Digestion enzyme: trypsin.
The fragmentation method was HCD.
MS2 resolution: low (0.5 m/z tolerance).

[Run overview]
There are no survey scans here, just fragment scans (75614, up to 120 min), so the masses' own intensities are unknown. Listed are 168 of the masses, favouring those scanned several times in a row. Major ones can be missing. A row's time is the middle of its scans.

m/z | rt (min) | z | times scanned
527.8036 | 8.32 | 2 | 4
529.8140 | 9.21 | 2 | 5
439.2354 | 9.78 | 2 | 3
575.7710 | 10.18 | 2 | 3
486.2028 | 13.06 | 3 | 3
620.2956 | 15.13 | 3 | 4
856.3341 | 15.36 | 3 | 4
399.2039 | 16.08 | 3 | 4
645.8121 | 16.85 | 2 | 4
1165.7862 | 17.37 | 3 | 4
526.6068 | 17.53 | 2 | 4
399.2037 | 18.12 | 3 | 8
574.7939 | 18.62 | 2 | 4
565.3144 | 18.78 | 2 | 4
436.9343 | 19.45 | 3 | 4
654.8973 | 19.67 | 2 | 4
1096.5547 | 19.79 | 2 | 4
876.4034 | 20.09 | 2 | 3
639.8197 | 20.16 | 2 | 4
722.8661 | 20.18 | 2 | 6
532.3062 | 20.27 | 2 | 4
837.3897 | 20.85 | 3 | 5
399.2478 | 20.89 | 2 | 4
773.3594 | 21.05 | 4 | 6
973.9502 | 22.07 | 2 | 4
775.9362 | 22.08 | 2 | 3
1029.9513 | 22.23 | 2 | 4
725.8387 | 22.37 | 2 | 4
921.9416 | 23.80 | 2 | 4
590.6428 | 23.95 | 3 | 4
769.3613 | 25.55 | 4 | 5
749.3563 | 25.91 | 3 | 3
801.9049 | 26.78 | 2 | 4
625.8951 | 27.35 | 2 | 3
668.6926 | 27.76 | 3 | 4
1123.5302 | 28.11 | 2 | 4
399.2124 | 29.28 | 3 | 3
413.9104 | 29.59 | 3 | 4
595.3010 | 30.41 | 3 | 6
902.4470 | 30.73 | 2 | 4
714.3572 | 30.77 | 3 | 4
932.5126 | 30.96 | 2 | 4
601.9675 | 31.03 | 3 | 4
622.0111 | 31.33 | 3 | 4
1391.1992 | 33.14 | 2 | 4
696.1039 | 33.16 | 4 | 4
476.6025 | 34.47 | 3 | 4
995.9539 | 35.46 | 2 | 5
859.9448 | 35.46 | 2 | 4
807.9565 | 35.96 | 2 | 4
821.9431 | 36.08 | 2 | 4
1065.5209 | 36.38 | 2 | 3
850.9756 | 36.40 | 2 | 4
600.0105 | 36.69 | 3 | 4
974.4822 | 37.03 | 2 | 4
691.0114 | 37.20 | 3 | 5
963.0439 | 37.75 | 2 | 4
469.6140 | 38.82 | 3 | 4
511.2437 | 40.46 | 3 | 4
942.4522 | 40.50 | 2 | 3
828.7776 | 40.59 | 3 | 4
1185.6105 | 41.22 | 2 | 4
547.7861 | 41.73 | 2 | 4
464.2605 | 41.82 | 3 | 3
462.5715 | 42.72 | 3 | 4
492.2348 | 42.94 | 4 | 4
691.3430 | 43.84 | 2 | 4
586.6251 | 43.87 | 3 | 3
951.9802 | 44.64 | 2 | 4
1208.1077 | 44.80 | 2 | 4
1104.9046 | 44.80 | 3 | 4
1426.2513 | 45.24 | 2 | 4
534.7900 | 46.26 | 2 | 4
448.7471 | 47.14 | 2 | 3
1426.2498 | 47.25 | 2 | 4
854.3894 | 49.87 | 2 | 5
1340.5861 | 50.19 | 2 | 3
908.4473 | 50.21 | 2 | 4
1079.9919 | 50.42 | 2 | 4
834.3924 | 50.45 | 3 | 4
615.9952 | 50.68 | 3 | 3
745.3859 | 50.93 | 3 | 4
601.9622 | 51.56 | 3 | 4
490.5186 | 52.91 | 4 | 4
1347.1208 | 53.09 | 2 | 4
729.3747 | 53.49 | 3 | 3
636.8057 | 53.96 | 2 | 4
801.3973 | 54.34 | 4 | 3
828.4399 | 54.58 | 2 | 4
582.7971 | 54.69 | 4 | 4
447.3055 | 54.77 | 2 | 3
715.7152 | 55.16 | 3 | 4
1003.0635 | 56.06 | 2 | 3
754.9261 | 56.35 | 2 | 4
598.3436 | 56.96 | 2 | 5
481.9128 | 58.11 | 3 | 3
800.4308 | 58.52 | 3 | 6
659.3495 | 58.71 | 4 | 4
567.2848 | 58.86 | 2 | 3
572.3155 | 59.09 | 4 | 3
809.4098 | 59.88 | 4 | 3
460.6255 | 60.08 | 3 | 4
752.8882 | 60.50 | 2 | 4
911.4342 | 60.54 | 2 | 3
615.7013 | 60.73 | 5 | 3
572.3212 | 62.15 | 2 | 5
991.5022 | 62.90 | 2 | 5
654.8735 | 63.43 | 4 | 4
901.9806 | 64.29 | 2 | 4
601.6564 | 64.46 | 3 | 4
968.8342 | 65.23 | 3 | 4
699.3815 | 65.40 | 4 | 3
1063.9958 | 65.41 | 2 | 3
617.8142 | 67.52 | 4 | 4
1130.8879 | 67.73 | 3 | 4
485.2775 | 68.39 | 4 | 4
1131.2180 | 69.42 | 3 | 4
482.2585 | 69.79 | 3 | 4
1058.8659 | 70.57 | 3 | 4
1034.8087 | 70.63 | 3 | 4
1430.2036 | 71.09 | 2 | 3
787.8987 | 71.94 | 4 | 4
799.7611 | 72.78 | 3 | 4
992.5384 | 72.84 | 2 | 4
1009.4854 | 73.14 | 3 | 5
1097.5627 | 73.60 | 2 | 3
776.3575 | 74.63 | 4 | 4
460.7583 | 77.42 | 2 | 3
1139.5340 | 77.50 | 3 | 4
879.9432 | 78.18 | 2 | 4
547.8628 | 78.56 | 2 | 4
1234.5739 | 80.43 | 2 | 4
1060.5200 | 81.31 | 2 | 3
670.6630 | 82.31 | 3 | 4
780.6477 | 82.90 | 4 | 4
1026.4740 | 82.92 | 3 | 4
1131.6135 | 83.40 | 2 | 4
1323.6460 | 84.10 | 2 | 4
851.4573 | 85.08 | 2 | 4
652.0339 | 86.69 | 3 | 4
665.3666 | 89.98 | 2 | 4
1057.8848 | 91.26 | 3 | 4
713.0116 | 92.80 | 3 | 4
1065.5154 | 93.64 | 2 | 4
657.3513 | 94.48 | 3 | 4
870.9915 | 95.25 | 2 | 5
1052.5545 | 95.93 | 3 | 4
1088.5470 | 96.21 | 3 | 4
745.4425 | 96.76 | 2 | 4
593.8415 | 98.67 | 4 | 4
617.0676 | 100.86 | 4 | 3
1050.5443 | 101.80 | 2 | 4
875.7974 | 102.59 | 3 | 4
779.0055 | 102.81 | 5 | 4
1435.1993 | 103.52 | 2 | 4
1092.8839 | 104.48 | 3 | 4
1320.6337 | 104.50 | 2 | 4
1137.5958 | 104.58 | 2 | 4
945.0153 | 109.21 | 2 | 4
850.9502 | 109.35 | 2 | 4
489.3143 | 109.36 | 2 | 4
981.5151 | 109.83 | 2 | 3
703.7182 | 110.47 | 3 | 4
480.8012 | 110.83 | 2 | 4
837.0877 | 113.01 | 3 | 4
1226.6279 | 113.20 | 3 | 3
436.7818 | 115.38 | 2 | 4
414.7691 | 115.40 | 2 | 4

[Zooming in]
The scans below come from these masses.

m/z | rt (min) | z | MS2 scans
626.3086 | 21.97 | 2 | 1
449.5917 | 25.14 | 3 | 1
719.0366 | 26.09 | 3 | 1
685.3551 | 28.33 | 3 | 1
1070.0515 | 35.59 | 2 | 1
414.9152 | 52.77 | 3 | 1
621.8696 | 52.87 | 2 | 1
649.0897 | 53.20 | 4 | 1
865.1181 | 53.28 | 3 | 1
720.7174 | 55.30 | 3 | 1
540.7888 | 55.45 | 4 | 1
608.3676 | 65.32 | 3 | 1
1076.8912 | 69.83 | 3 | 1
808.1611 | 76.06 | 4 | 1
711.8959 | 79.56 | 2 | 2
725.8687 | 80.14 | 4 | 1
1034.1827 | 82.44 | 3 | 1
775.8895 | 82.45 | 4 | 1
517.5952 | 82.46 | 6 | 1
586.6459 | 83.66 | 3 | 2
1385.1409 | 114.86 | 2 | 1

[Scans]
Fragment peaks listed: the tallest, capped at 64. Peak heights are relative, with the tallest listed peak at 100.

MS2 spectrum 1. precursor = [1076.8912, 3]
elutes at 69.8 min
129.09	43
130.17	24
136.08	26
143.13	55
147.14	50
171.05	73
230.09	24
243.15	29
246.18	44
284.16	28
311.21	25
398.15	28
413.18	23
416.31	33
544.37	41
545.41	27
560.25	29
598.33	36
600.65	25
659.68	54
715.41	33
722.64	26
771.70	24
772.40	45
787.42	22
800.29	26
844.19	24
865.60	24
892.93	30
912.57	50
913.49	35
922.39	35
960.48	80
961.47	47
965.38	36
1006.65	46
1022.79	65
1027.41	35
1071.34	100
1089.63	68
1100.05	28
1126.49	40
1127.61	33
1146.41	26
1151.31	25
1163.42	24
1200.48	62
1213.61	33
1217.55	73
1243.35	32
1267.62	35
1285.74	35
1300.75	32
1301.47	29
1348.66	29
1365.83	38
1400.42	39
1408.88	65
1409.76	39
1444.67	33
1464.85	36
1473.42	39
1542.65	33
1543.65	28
Marked peaks: y1 +K 147.14, y2 +V 246.18, y4 +GI 416.31, y5 +K 544.37, y7 +EV 772.40, y9 +GM 960.48, y10 +E 1089.63, y11 +Q 1217.55, y13 +NL 1444.67, y14++ +E 787.42, y15++ +L 844.19, y19++ 1100.05, y21++ +AE 1200.48, y23++ +NS 1300.75, y25++ +SE 1408.88, y26++ +E 1473.42, b2 +AV 171.05, b3 +I 284.16, b4 +E 413.18, b12 1301.47, b13++ +Q 715.41, b14 +L 1542.65, b14++ 771.70, b16++ +LE 892.93, b18++ +NL 1006.65, b21++ +QEG 1163.42, y1-H2O 129.09, y4-H2O 398.15, a2 143.13, y9 M+1 961.47, b14 M+1 1543.65
Leading candidate: AVIESENSAERDQLLENLQEGMEVKGIVK [0.90]

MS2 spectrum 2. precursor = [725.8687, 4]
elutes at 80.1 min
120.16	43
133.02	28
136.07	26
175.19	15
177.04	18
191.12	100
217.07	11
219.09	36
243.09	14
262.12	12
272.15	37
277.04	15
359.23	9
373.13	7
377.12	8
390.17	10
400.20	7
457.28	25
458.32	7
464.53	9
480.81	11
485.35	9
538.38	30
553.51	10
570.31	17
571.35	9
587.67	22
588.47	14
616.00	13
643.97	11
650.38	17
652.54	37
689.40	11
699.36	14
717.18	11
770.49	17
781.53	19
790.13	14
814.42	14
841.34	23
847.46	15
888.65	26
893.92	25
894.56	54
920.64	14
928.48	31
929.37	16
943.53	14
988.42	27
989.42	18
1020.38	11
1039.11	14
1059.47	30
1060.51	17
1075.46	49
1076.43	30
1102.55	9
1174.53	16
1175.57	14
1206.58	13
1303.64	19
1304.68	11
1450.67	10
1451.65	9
Marked peaks: y1 +R 175.19, y2 +P 272.15, y3 +K 400.20, y4 +G 457.28, y5 +L 570.31, y6 +E 699.36, y7 +D 814.42, y8 +N 928.48, y9 +F 1075.46, y9++ 538.38, y10 +V 1174.53, y11 +E 1303.64, y12 +F 1450.67, y13++ +Q 790.13, y15++ +FN 920.64, y24+++ 894.56, b2 +AF 219.09, b4 +GT 377.12, b10 988.42, b11 +A 1059.47, b12 +F 1206.58, b4-H2O 359.23, a2 191.12, y11++ or b13-NH3++ 652.54, Imm-F 120.16, y4 M+1 458.32, y8 M+1 929.37, b10 M+1 989.42, b11 M+1 1060.51, y9 M+1 1076.43, y10 M+1 1175.57, y11 M+1 1304.68, y12 M+1 1451.65
Leading candidate: AFGTGIRN[Deamidated]GLAFNQFEVFNDELGKPR isolated at M+2 [0.90]

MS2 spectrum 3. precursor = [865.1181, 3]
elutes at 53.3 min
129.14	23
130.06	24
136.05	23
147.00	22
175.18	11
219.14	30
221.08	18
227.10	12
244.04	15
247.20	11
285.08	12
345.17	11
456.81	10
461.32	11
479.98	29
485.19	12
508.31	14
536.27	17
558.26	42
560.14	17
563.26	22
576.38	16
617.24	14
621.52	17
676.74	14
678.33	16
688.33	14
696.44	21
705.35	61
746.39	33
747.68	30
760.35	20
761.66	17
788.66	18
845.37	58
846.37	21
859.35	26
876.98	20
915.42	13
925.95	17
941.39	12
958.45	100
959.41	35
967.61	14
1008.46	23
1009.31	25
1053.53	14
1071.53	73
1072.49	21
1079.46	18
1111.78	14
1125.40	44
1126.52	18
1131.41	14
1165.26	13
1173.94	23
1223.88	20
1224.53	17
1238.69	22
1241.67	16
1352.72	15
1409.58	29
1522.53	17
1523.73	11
Marked peaks: y1 +K 147.00, y5 617.24, y6 +E 746.39, y7 +V 845.37, y8 +L 958.45, y8++ 479.98, y9 +I 1071.53, y9++ 536.27, y11 +GL 1241.67, y11++ 621.52, y12++ +N 678.33, y18++ 1009.31, y21++ +SNE 1173.94, b2 +FV 247.20, b10 1125.40, b10++ 563.26, b12++ +IN 676.74, b13 +G 1409.58, b13++ 705.35, b14 +L 1522.53, b14++ 761.66, b20++ 1131.41, y1-NH3 130.06, y8-NH3 941.39, y9-H2O 1053.53, b5-NH3 560.14, b13-H2O++ 696.44, b17-H2O++ 915.42, a2 219.14, y22++ or b22++ 1223.88, prec-H2O+++ 859.35, Imm-Y 136.05, y7 M+1 846.37, y8 M+1 959.41, y9 M+1 1072.49, b10 M+1 1126.52, b14 M+1 1523.73
Leading candidate: FVSNERGGYDINGLILVEREGQK [0.99]

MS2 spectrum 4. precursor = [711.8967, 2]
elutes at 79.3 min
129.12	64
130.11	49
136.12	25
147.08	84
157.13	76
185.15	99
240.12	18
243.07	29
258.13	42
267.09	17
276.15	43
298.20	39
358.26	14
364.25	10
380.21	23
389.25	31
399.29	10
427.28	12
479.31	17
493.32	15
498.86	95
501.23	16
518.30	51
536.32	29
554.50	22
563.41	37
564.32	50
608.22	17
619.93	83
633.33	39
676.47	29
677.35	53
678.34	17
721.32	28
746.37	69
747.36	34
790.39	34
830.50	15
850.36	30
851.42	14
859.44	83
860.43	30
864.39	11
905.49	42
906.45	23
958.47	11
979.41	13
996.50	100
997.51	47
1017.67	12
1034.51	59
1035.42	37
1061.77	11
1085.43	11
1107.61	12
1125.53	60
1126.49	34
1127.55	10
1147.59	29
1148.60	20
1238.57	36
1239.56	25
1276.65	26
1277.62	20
Marked peaks: y1 +K 147.08, y2 +E 276.15, y3 +L 389.25, y4 +E 518.30, y5 +D 633.33, y6 +I 746.37, y7 +L 859.44, y8 +H 996.50, y8++ 498.86, y9 +E 1125.53, y9++ 563.41, y10 +L 1238.57, y10++ 619.93, y11++ +L 676.47, b2 +AL 185.15, b3 +L 298.20, b4 +E 427.28, b5 +H 564.32, b6 +L 677.35, b7 +I 790.39, b8 +D 905.49, b9 +E 1034.51, b10 +L 1147.59, b11 +E 1276.65, y1-H2O 129.12, y4-NH3 501.23, y8-NH3 979.41, y9-H2O 1107.61, a2 157.13, a4 399.29, a5 536.32, b6 M+1 678.34, y6 M+1 747.36, y7 M+1 860.43, b8 M+1 906.45, y8 M+1 997.51, b9 M+1 1035.42, y9 M+1 1126.49, b10 M+1 1148.60, y10 M+1 1239.56, b11 M+1 1277.62
Leading candidate: ALLEHLIDELEK [0.99]

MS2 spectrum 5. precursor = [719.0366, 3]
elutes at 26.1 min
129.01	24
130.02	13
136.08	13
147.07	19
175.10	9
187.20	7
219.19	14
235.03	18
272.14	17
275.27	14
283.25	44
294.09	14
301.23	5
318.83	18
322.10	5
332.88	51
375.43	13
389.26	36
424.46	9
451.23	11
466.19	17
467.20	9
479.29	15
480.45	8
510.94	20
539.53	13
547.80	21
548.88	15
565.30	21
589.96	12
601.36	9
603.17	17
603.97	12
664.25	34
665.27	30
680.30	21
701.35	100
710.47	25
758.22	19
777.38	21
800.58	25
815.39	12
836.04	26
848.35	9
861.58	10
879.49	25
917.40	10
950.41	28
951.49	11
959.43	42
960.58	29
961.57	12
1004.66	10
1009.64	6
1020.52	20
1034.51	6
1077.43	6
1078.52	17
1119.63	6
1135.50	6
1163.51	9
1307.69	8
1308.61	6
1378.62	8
Marked peaks: y1 +K 147.07, y2 +M[Oxidation] 294.09, y6 665.27, y8 +TL 879.49, y9 +A 950.41, y10 +Q 1078.52, y11 +G 1135.50, y13 +GD 1307.69, y14 +A 1378.62, b2 +RN[Deamidated] 272.14, b4 +GH 466.19, b5 +V 565.30, b5++ 283.25, b6 +V 664.25, b6++ 332.88, b7 +I 777.38, b7++ 389.26, b8 +A 848.35, b10 +GD 1020.52, b10++ 510.94, b11 +G 1077.43, b12++ +Q 603.17, b14-H2O++ 680.30, a3 301.23, a1 or y1-H2O 129.01, b11++ or y10++ 539.53, y9 M+1 951.49, y13 M+1 1308.61
Leading candidate: RN[Deamidated]GHVVIAGDGQATLGNTVM[Oxidation]K [0.98]

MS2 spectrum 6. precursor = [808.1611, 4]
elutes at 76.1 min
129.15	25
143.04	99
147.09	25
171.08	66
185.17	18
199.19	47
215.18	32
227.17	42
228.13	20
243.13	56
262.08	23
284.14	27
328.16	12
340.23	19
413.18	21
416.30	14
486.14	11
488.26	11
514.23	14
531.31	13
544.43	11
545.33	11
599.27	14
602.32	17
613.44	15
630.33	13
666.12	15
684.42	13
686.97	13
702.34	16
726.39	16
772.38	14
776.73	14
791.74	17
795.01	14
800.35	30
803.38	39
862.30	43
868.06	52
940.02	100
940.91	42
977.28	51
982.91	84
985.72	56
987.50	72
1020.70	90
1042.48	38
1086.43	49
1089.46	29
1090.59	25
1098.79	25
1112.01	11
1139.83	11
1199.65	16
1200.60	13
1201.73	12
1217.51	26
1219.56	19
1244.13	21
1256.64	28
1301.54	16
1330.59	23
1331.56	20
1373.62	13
Relative to scan 1, this peptide measures about 0.96 Da heavier. The peaks in common include scan 1's b4, b12, y1, y4, y5, y7, y10 and y11.
Marked peaks: y1 +K 147.09, y4 +GIV 416.30, y5 +K 544.43, y7 +EV 772.38, y10 +EGM 1089.46, y10++ 545.33, y11 +Q 1217.51, y12 +L 1330.59, y22++ 1244.13, y23+++ +N 868.06, y25+++ +SE 940.02, y26+++ +E 982.91, y27+++ +I 1020.70, b2 +AV 171.08, b3 +I 284.14, b4 +E 413.18, b12 1301.54, y11-H2O 1199.65, a2 143.04, y12 M+1 1331.56
Leading candidate: AVIESENSAERDQLLEN[Deamidated]LQEGMEVKGIVK [0.50]; AVIESENSAERDQ[Deamidated]LLENLQEGMEVKGIVK [0.20]; AVIESENSAERDQLLENLQ[Deamidated]EGMEVKGIVK [0.05]
Same sequence; the site is what is uncertain.

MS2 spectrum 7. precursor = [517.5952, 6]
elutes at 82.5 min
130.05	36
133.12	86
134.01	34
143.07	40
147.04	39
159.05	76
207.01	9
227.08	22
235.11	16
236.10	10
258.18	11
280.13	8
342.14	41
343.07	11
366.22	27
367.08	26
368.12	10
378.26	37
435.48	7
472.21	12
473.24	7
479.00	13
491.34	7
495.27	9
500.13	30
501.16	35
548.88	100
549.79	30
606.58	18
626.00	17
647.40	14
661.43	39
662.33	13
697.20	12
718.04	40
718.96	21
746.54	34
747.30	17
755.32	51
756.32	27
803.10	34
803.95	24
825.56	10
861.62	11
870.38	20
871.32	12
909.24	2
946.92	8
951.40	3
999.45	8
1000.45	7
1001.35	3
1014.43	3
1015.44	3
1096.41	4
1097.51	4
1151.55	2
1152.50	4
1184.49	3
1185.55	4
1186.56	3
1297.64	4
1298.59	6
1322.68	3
Marked peaks: y1 +K 147.04, y4 +KGY 495.27, y6 +PY 755.32, y6++ 378.26, y7 +D 870.38, y8 +E 999.45, y8++ 500.13, y9 +P 1096.41, y9++ 548.88, y10++ +D 606.58, b11 1297.64, b12++ +H 718.04, b14++ +VA 803.10, y1-NH3 130.05, a2 143.07, Imm-W 159.05, y6 M+1 756.32, y7 M+1 871.32
Leading candidate: IGLAEEIRHMFHVAWVDPEDPYKGYK [0.90]

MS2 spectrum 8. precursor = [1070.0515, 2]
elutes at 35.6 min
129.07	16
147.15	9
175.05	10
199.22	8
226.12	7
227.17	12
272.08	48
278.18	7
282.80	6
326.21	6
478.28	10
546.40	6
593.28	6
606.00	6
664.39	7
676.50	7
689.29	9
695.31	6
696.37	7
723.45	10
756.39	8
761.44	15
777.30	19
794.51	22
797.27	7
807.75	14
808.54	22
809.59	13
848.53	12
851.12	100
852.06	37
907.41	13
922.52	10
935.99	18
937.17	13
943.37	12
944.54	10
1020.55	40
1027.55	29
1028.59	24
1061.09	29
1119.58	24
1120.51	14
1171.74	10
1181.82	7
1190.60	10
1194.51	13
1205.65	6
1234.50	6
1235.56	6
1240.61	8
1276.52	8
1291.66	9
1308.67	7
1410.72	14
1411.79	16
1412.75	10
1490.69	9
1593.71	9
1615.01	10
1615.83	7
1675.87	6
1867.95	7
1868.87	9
Against scan 5, this peptide measures about 16.00 Da lighter. The peaks in common include that scan's b2, b6, b7, b8, b10 and y1. Shifted by that mass: that scan's y2 to 278.18, y11 to 1119.58, y13 to 1291.66.
Marked peaks: y1 +K 147.15, y2 +M 278.18, y4 +TV 478.28, y11 1119.58, y12 +D 1234.50, y13 +G 1291.66, y19 1867.95, b2 +RN[Deamidated] 272.08, b6 664.39, b7 +I 777.30, b8 +A 848.53, b10 +GD 1020.55, b12 +GQ 1205.65, b13 +A 1276.52, b14++ +T 689.29, b15 +L 1490.69, a1 or y1-H2O 129.07, prec-H2O++ 1061.09, y11 M+1 1120.51, y12 M+1 1235.56, y19 M+1 1868.87
Leading candidate: RN[Deamidated]GHVVIAGDGQATLGNTVMK [0.95]

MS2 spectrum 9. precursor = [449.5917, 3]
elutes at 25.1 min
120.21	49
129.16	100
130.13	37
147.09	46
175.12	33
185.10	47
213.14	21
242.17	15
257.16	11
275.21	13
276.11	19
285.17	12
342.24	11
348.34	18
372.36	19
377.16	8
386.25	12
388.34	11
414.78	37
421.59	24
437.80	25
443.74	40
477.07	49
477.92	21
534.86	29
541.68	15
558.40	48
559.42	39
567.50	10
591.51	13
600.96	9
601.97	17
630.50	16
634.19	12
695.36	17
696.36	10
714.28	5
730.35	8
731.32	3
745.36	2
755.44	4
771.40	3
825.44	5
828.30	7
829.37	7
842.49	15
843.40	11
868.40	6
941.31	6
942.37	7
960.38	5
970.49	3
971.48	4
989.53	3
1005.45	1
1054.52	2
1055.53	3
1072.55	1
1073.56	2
Marked peaks: y1 +K 147.09, y2 +K 275.21, y3 +L 388.34, y5 +GI 558.40, y6 +H 695.36, y6++ 348.34, y7 +F 842.49, y7++ 421.59, y8 +Q 970.49, b3 +QTF 377.16, b9 1072.55, y1-H2O 129.16, y2-H2O 257.16, y7-NH3 825.44, b2-NH3 213.14, b5-H2O 634.19, b6-H2O 771.40, b6-H2O++ 386.25, b7-H2O 828.30, b7-NH3 829.37, b7-H2O++ 414.78, b8-NH3 942.37, b9-H2O 1054.52, b9-NH3 1055.53, b10++ or y10-H2O++ 600.96, prec-H2O+++ 443.74, Imm-F 120.21, y6 M+1 696.36
Leading candidate: QTFQFHGILKK [0.99]

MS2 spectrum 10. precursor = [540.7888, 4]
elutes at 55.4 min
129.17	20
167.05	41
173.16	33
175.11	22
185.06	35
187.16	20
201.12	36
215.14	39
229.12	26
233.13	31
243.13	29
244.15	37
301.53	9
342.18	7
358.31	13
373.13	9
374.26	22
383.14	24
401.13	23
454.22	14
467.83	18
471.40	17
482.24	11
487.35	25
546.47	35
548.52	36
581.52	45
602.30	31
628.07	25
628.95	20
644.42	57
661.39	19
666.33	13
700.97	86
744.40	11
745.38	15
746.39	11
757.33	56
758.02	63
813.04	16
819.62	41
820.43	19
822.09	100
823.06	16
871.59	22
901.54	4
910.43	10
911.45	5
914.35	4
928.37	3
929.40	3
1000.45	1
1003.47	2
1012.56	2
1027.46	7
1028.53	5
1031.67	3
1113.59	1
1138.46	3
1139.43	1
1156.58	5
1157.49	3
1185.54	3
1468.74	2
Marked peaks: y1 +R 175.11, y3 +AK 374.26, y4 +I 487.35, y4++ 244.15, y5 +D 602.30, y6++ +I 358.31, y8 +GE 901.54, y11++ +TRE 644.42, y12++ +L 700.97, y12+++ 467.83, y13++ +L 757.33, y14++ +E 822.09, y14+++ 548.52, y15++ +V 871.59, y15+++ 581.52, b17++ 929.40, y14-H2O++ 813.04, b2-H2O 243.13, b4-H2O 401.13, a2 233.13
Leading candidate: EMGTVELLTREGEIDIAKR [0.99]

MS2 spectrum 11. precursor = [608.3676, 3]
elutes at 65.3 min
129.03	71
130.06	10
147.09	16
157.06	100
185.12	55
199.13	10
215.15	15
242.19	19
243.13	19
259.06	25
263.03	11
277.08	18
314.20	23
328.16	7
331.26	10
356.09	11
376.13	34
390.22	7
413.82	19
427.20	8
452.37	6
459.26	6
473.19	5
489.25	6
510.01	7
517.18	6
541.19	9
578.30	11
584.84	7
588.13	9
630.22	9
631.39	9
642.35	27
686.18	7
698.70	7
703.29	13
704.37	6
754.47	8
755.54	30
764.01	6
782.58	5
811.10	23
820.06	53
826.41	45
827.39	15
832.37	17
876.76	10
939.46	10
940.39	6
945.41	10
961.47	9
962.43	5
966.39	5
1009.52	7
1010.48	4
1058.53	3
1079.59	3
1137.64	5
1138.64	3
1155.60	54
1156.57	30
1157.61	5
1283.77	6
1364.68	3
Marked peaks: y1 +K 147.09, y3 +AL 331.26, y4 +K 459.26, y6 +DE 703.29, y7 +E 832.37, y8 +L 945.41, y8++ 473.19, y9 +L 1058.53, y10 +P 1155.60, y10++ 578.30, y11 +K 1283.77, y11++ 642.35, y13++ +LL 755.54, y14++ +E 820.06, y15++ +L 876.76, y15+++ 584.84, b2 +AL 185.12, b4 +EL 427.20, b12 1364.68, b14++ +KA 782.58, y1-H2O 129.03, y2-H2O 242.19, y2-NH3 243.13, y10-H2O 1137.64, y14-H2O++ 811.10, a2 157.06, b3 or y3-NH3 314.20, y6 M+1 704.37, y10 M+1 1156.57
Leading candidate: ALELLKPLLEDEKALK [0.99]

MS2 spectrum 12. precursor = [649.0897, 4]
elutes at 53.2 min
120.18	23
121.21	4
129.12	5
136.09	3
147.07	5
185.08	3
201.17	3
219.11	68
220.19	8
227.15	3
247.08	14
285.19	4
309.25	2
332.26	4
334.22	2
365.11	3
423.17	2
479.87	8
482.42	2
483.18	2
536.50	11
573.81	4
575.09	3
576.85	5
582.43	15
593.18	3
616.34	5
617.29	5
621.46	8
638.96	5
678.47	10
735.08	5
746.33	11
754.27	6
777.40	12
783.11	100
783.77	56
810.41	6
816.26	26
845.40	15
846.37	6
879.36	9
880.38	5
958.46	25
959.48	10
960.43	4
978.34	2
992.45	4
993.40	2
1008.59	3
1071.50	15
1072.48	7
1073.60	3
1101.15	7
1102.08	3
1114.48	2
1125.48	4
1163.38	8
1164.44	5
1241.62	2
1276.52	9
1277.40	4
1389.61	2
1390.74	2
Same neutral mass as scan 3, in a different charge state and at about the same time. The peaks in common include that scan's y7, y8, y8++, y9, y9++, y11, y11++ and y12++.
Marked peaks: y1 +K 147.07, y3 +GQ 332.26, y5 +RE 617.29, y5++ 309.25, y6 +E 746.33, y7 +V 845.40, y7++ 423.17, y8 +L 958.46, y8++ 479.87, y9 +I 1071.50, y9++ 536.50, y11 +GL 1241.62, y11++ 621.46, y12++ +N 678.47, y13++ +I 735.08, y21+++ 783.11, y22+++ +V 816.26, b2 +FV 247.08, b3 +S 334.22, b10 1125.48, b9-H2O 992.45, a2 219.11, y21-H2O+++ or y21-NH3+++ 777.40, Imm-F 120.18, Imm-Y 136.09, y7 M+1 846.37, y8 M+1 959.48, y9 M+1 1072.48
Leading candidate: FVSNERGGYDINGLILVEREGQK [0.99]

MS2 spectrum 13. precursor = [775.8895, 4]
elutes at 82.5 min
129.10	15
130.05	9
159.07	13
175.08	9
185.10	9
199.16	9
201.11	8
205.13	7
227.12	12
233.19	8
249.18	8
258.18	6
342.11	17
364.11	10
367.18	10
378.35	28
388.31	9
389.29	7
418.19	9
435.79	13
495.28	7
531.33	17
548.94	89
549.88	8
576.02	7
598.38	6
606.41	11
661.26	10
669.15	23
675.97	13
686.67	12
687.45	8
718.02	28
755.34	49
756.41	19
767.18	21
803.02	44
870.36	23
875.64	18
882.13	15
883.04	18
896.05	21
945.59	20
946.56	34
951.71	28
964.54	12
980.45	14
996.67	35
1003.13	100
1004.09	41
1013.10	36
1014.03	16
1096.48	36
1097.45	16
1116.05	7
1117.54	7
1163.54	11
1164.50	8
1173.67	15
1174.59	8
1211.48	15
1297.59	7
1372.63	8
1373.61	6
Same neutral mass as scan 7, in a different charge state and at about the same time. The peaks in common include that scan's b14++, y4, y6, y6++, y7, y9, y9++ and y10++.
Marked peaks: y3 +GYK 367.18, y4 +K 495.28, y6 +PY 755.34, y6++ 378.35, y7 +D 870.36, y7++ 435.79, y9 +PE 1096.48, y9++ 548.94, y10 +D 1211.48, y10++ 606.41, y25+++ 996.67, b10++ 576.02, b11 +F 1297.59, b12++ +H 718.02, b13++ +V 767.18, b14++ +A 803.02, b15++ +W 896.05, b16++ +V 945.59, b17++ +D 1003.13, b17+++ 669.15, b19++ +PE 1116.05, b20++ +D 1173.67, y1-H2O 129.10, Imm-W 159.07, y6 M+1 756.41, y9 M+1 1097.45
Leading candidate: IGLAEEIRHMFHVAWVDPEDPYKGYK [0.99]

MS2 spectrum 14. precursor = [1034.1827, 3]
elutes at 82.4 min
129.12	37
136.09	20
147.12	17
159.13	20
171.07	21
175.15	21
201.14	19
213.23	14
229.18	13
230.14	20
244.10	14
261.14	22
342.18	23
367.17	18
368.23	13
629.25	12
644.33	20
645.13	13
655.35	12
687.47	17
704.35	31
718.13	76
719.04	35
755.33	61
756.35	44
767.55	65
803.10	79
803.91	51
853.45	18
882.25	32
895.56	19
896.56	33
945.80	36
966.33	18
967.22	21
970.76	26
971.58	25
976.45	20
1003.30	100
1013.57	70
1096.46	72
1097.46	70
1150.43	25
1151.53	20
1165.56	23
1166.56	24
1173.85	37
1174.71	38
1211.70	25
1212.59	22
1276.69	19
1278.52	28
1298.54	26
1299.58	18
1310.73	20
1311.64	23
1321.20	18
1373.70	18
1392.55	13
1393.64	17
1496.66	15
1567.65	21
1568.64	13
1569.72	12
The same neutral mass as scan 7, at another charge and at about the same time. Shared peaks include scan 7's b12++, b14++, y1, y6 and y9.
Marked peaks: y1 +K 147.12, y3 +GY 367.17, y6 +PYK 755.33, y9 +PED 1096.46, y10 +D 1211.70, y11 +V 1310.73, y12 +W 1496.66, y13 +A 1567.65, y16++ +FHV 976.45, y22++ 1373.70, b2 +IG 171.07, b8 882.25, b10 +HM 1150.43, b12++ +FH 718.13, b13++ +V 767.55, b14++ +A 803.10, b16++ +WV 945.80, b17++ +D 1003.30, b20++ +PED 1173.85, y1-H2O 129.12, Imm-Y 136.09, Imm-W 159.13, b10 M+1 1151.53, y10 M+1 1212.59, y13 M+1 1568.64
Leading candidate: IGLAEEIRHMFHVAWVDPEDPYKGYK [0.99]

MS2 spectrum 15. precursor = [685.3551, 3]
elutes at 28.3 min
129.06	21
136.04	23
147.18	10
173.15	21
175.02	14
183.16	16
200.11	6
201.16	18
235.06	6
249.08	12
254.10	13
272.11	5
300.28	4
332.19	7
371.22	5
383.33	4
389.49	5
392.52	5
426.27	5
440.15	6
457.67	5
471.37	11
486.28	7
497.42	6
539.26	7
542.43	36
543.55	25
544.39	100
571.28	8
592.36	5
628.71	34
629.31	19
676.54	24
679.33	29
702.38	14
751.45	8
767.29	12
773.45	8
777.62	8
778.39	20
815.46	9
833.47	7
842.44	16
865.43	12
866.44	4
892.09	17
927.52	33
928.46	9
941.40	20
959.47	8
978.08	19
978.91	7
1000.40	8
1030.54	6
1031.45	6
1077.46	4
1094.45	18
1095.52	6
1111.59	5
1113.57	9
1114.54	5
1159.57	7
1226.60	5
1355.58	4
Marked peaks: y1 +K 147.18, y3 +GK 332.19, y5 +ME 592.36, y6 +S 679.33, y7 +V 778.39, y8 +Y 941.40, y8++ 471.37, y10 +GI 1111.59, y11 +D 1226.60, y12 +E 1355.58, y15++ +EAK 842.44, y16++ +V 892.09, y17++ +A 927.52, y18++ +T 978.08, b2 +VT 201.16, b3 +A 272.11, b4 +V 371.22, b6 +EA 571.28, b10 1000.40, b11 +I 1113.57, y1-H2O 129.06, y10-NH3 1094.45, y15-H2O++ 833.47, b2-H2O 183.16, b3-H2O 254.10, a2 173.15, Imm-Y 136.04, b11 M+1 1114.54
Leading candidate: VTAVEAKEDGIYVSMEGKK [0.99]

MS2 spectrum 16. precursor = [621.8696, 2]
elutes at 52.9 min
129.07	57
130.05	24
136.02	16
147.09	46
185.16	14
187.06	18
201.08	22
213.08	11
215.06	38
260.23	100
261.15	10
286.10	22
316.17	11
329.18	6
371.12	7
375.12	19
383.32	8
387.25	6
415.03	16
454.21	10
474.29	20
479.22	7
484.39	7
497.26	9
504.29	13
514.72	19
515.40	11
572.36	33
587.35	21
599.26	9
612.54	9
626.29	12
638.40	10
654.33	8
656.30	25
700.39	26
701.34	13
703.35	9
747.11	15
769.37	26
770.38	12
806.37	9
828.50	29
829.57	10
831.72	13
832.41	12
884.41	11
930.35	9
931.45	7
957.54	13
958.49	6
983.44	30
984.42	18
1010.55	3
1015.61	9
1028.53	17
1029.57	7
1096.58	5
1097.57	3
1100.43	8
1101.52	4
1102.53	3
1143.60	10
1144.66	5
Marked peaks: y1 +K 147.09, y2 +L 260.23, y3 +D 375.12, y4 +V 474.29, y5 +L 587.35, y6 +L 700.39, y7 +K 828.50, y8 +E 957.54, y8++ 479.22, y9 +A 1028.53, y9++ 514.72, y10 +D 1143.60, y10++ 572.36, b2 +VD 215.06, b3 +A 286.10, b4 +E 415.03, b6 +KL 656.30, b7 +L 769.37, b9 +VD 983.44, b10 +L 1096.58, y1-H2O 129.07, y9-H2O 1010.55, b6-H2O 638.40, a2 187.06, a4 387.25, y6 M+1 701.34, b7 M+1 770.38, y7 M+1 829.57, y8 M+1 958.49, b9 M+1 984.42, y9 M+1 1029.57, b10 M+1 1097.57, y10 M+1 1144.66
Leading candidate: VDAEKLLVDLK [0.99]

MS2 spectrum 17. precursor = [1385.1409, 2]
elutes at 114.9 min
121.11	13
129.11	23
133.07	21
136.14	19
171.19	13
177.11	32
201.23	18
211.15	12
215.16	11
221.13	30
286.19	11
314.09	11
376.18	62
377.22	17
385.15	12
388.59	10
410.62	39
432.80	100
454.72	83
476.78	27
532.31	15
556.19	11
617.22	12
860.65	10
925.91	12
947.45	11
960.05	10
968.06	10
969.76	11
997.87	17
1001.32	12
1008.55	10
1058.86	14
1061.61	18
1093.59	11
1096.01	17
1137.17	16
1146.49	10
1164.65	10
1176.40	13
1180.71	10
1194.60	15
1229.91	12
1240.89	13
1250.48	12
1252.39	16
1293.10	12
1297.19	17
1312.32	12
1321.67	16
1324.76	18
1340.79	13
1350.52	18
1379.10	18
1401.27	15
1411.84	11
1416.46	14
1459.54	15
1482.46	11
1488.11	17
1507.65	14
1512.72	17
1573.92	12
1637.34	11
Marked peaks: no ion series assigned
Leading candidate: no reliable match

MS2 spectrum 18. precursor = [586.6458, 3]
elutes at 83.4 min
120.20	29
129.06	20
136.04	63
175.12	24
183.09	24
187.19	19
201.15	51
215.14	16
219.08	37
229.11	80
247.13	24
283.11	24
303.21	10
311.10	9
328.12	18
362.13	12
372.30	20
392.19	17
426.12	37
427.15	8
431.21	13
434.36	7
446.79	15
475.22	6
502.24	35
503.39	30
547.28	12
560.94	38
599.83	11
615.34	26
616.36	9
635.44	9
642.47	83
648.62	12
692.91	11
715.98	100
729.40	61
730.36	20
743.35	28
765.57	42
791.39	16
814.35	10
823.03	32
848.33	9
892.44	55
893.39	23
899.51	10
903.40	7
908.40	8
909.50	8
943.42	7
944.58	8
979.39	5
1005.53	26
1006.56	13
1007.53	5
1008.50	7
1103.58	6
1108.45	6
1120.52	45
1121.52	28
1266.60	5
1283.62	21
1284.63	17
Marked peaks: y1 +R 175.12, y2 +K 303.21, y3 +Q 431.21, y4 +A 502.24, y5 +L 615.34, y6 +N 729.40, y7 +Y 892.44, y7++ 446.79, y8 +L 1005.53, y9 +D 1120.52, y9++ 560.94, y10 +Y 1283.62, y10++ 642.47, y11++ +F 715.98, y12++ +V 765.57, y13++ +D 823.03, b2 +LD 229.11, b3 +V 328.12, b4 +F 475.22, y9-NH3 1103.58, y10-NH3 1266.60, b7-H2O 848.33, a2 201.15, y13-NH3++ or y13-H2O++ 814.35, Imm-Y 136.04, y5 M+1 616.36, y6 M+1 730.36, y7 M+1 893.39, y8 M+1 1006.56, y9 M+1 1121.52, y10 M+1 1284.63
Leading candidate: LDVFYDLYNLAQKR [0.99]

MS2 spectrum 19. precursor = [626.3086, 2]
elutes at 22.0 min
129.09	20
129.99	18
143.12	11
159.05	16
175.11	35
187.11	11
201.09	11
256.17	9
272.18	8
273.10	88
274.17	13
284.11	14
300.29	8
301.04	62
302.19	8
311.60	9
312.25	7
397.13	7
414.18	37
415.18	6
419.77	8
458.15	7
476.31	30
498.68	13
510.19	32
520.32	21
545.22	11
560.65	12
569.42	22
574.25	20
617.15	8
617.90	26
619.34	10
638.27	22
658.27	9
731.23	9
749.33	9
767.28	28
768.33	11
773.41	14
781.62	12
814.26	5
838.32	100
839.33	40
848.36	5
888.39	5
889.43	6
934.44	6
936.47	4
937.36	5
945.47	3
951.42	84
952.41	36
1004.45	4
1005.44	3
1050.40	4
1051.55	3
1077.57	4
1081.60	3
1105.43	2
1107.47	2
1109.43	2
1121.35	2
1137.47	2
Marked peaks: y1 +R 175.11, y4 +GYD 510.19, y5 +K 638.27, y6 +E 767.28, y7 +A 838.32, y7++ 419.77, y8 +L 951.42, y8++ 476.31, y9 +W 1137.47, y9++ 569.42, b2 +NW 301.04, b3 +L 414.18, b9 1077.57, y2-H2O 272.18, y6-H2O 749.33, b2-NH3 284.11, b3-NH3 397.13, b8-NH3 945.47, a2 273.10, prec-H2O++ 617.15, Imm-W 159.05, b3 M+1 415.18, y6 M+1 768.33, y7 M+1 839.33, y8 M+1 952.41
Leading candidate: NWLAEKGYDR [0.99]

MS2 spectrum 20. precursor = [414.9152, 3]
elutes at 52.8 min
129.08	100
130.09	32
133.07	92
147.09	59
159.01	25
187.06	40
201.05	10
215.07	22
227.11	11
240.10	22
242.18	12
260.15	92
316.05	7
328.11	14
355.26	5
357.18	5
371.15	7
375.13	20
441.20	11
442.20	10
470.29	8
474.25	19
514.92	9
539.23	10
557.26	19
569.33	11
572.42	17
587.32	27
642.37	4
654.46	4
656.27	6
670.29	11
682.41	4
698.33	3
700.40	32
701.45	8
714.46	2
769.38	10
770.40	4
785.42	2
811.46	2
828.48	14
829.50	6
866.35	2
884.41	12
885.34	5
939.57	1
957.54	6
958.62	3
Same neutral mass as scan 16, at another charge and at about the same time. The peaks in common include scan 16's y3, y4, y5, y6, y7, y8, y9++ and y10++.
Marked peaks: y1 +K 147.09, y2 +L 260.15, y3 +D 375.13, y4 +V 474.25, y5 +L 587.32, y6 +L 700.40, y7 +K 828.48, y8 +E 957.54, y9++ +A 514.92, y10++ +D 572.42, b2 +VD 215.07, b6 656.27, b7 +L 769.38, y1-H2O 129.08, y2-H2O 242.18, y3-H2O 357.18, y5-H2O 569.33, y6-H2O 682.41, y8-H2O 939.57, y8-H2O++ 470.29, a2 187.06, y6 M+1 701.45, b7 M+1 770.40, y7 M+1 829.50, y8 M+1 958.62
Leading candidate: VDAEKLLVDLK [0.99]

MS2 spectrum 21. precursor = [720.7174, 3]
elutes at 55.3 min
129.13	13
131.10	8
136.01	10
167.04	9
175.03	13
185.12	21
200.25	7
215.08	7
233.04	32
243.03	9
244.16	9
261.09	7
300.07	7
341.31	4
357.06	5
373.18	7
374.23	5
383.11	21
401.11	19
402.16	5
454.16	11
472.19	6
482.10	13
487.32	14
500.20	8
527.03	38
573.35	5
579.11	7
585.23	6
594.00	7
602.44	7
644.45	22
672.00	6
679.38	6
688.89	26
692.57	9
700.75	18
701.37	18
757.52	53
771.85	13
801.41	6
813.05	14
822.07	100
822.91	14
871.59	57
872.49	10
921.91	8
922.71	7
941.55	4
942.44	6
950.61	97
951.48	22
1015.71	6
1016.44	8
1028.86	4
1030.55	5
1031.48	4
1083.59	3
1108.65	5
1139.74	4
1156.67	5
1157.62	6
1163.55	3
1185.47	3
Same neutral mass as scan 10, at another charge and at about the same time. The peaks in common include that scan's y1, y4, y5, y11++, y12++, y13++, y14++ and y15++.
Marked peaks: y1 +R 175.03, y4 +IAK 487.32, y5 +D 602.44, y9 1030.55, y10++ +R 594.00, y11++ +T 644.45, y12++ +L 700.75, y13++ +L 757.52, y14++ +E 822.07, y15++ +V 871.59, y16++ +T 921.91, y17++ +G 950.61, b2 +EM 261.09, b2++ 131.10, y14-H2O++ 813.05, y17-H2O++ 941.55, b2-H2O 243.03, b3-H2O 300.07, b4-H2O 401.11, b5-H2O 500.20, a2 233.04, b4-H2O M+1 402.16, y9 M+1 1031.48
Leading candidate: EMGTVELLTREGEIDIAKR [0.99]

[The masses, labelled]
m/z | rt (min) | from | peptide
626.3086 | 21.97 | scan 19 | NWLAEKGYDR
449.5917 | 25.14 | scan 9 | QTFQFHGILKK
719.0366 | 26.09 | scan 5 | RN[Deamidated]GHVVIAGDGQATLGNTVM[Oxidation]K
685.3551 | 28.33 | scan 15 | VTAVEAKEDGIYVSMEGKK
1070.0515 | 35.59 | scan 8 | RN[Deamidated]GHVVIAGDGQATLGNTVMK
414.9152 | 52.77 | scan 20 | VDAEKLLVDLK
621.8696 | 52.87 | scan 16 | VDAEKLLVDLK
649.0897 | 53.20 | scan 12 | FVSNERGGYDINGLILVEREGQK
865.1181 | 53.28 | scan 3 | FVSNERGGYDINGLILVEREGQK
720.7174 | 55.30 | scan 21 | EMGTVELLTREGEIDIAKR
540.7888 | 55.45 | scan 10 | EMGTVELLTREGEIDIAKR
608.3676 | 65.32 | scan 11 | ALELLKPLLEDEKALK
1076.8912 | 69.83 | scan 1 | AVIESENSAERDQLLENLQEGMEVKGIVK
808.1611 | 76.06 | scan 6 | AVIESENSAERDQLLEN[Deamidated]LQEGMEVKGIVK (uncertain)
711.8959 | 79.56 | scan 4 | ALLEHLIDELEK
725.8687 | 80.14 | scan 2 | AFGTGIRN[Deamidated]GLAFNQFEVFNDELGKPR isolated at M+2
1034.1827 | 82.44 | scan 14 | IGLAEEIRHMFHVAWVDPEDPYKGYK
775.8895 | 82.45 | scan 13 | IGLAEEIRHMFHVAWVDPEDPYKGYK
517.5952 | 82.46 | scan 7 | IGLAEEIRHMFHVAWVDPEDPYKGYK
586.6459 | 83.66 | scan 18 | LDVFYDLYNLAQKR
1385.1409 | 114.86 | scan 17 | not assigned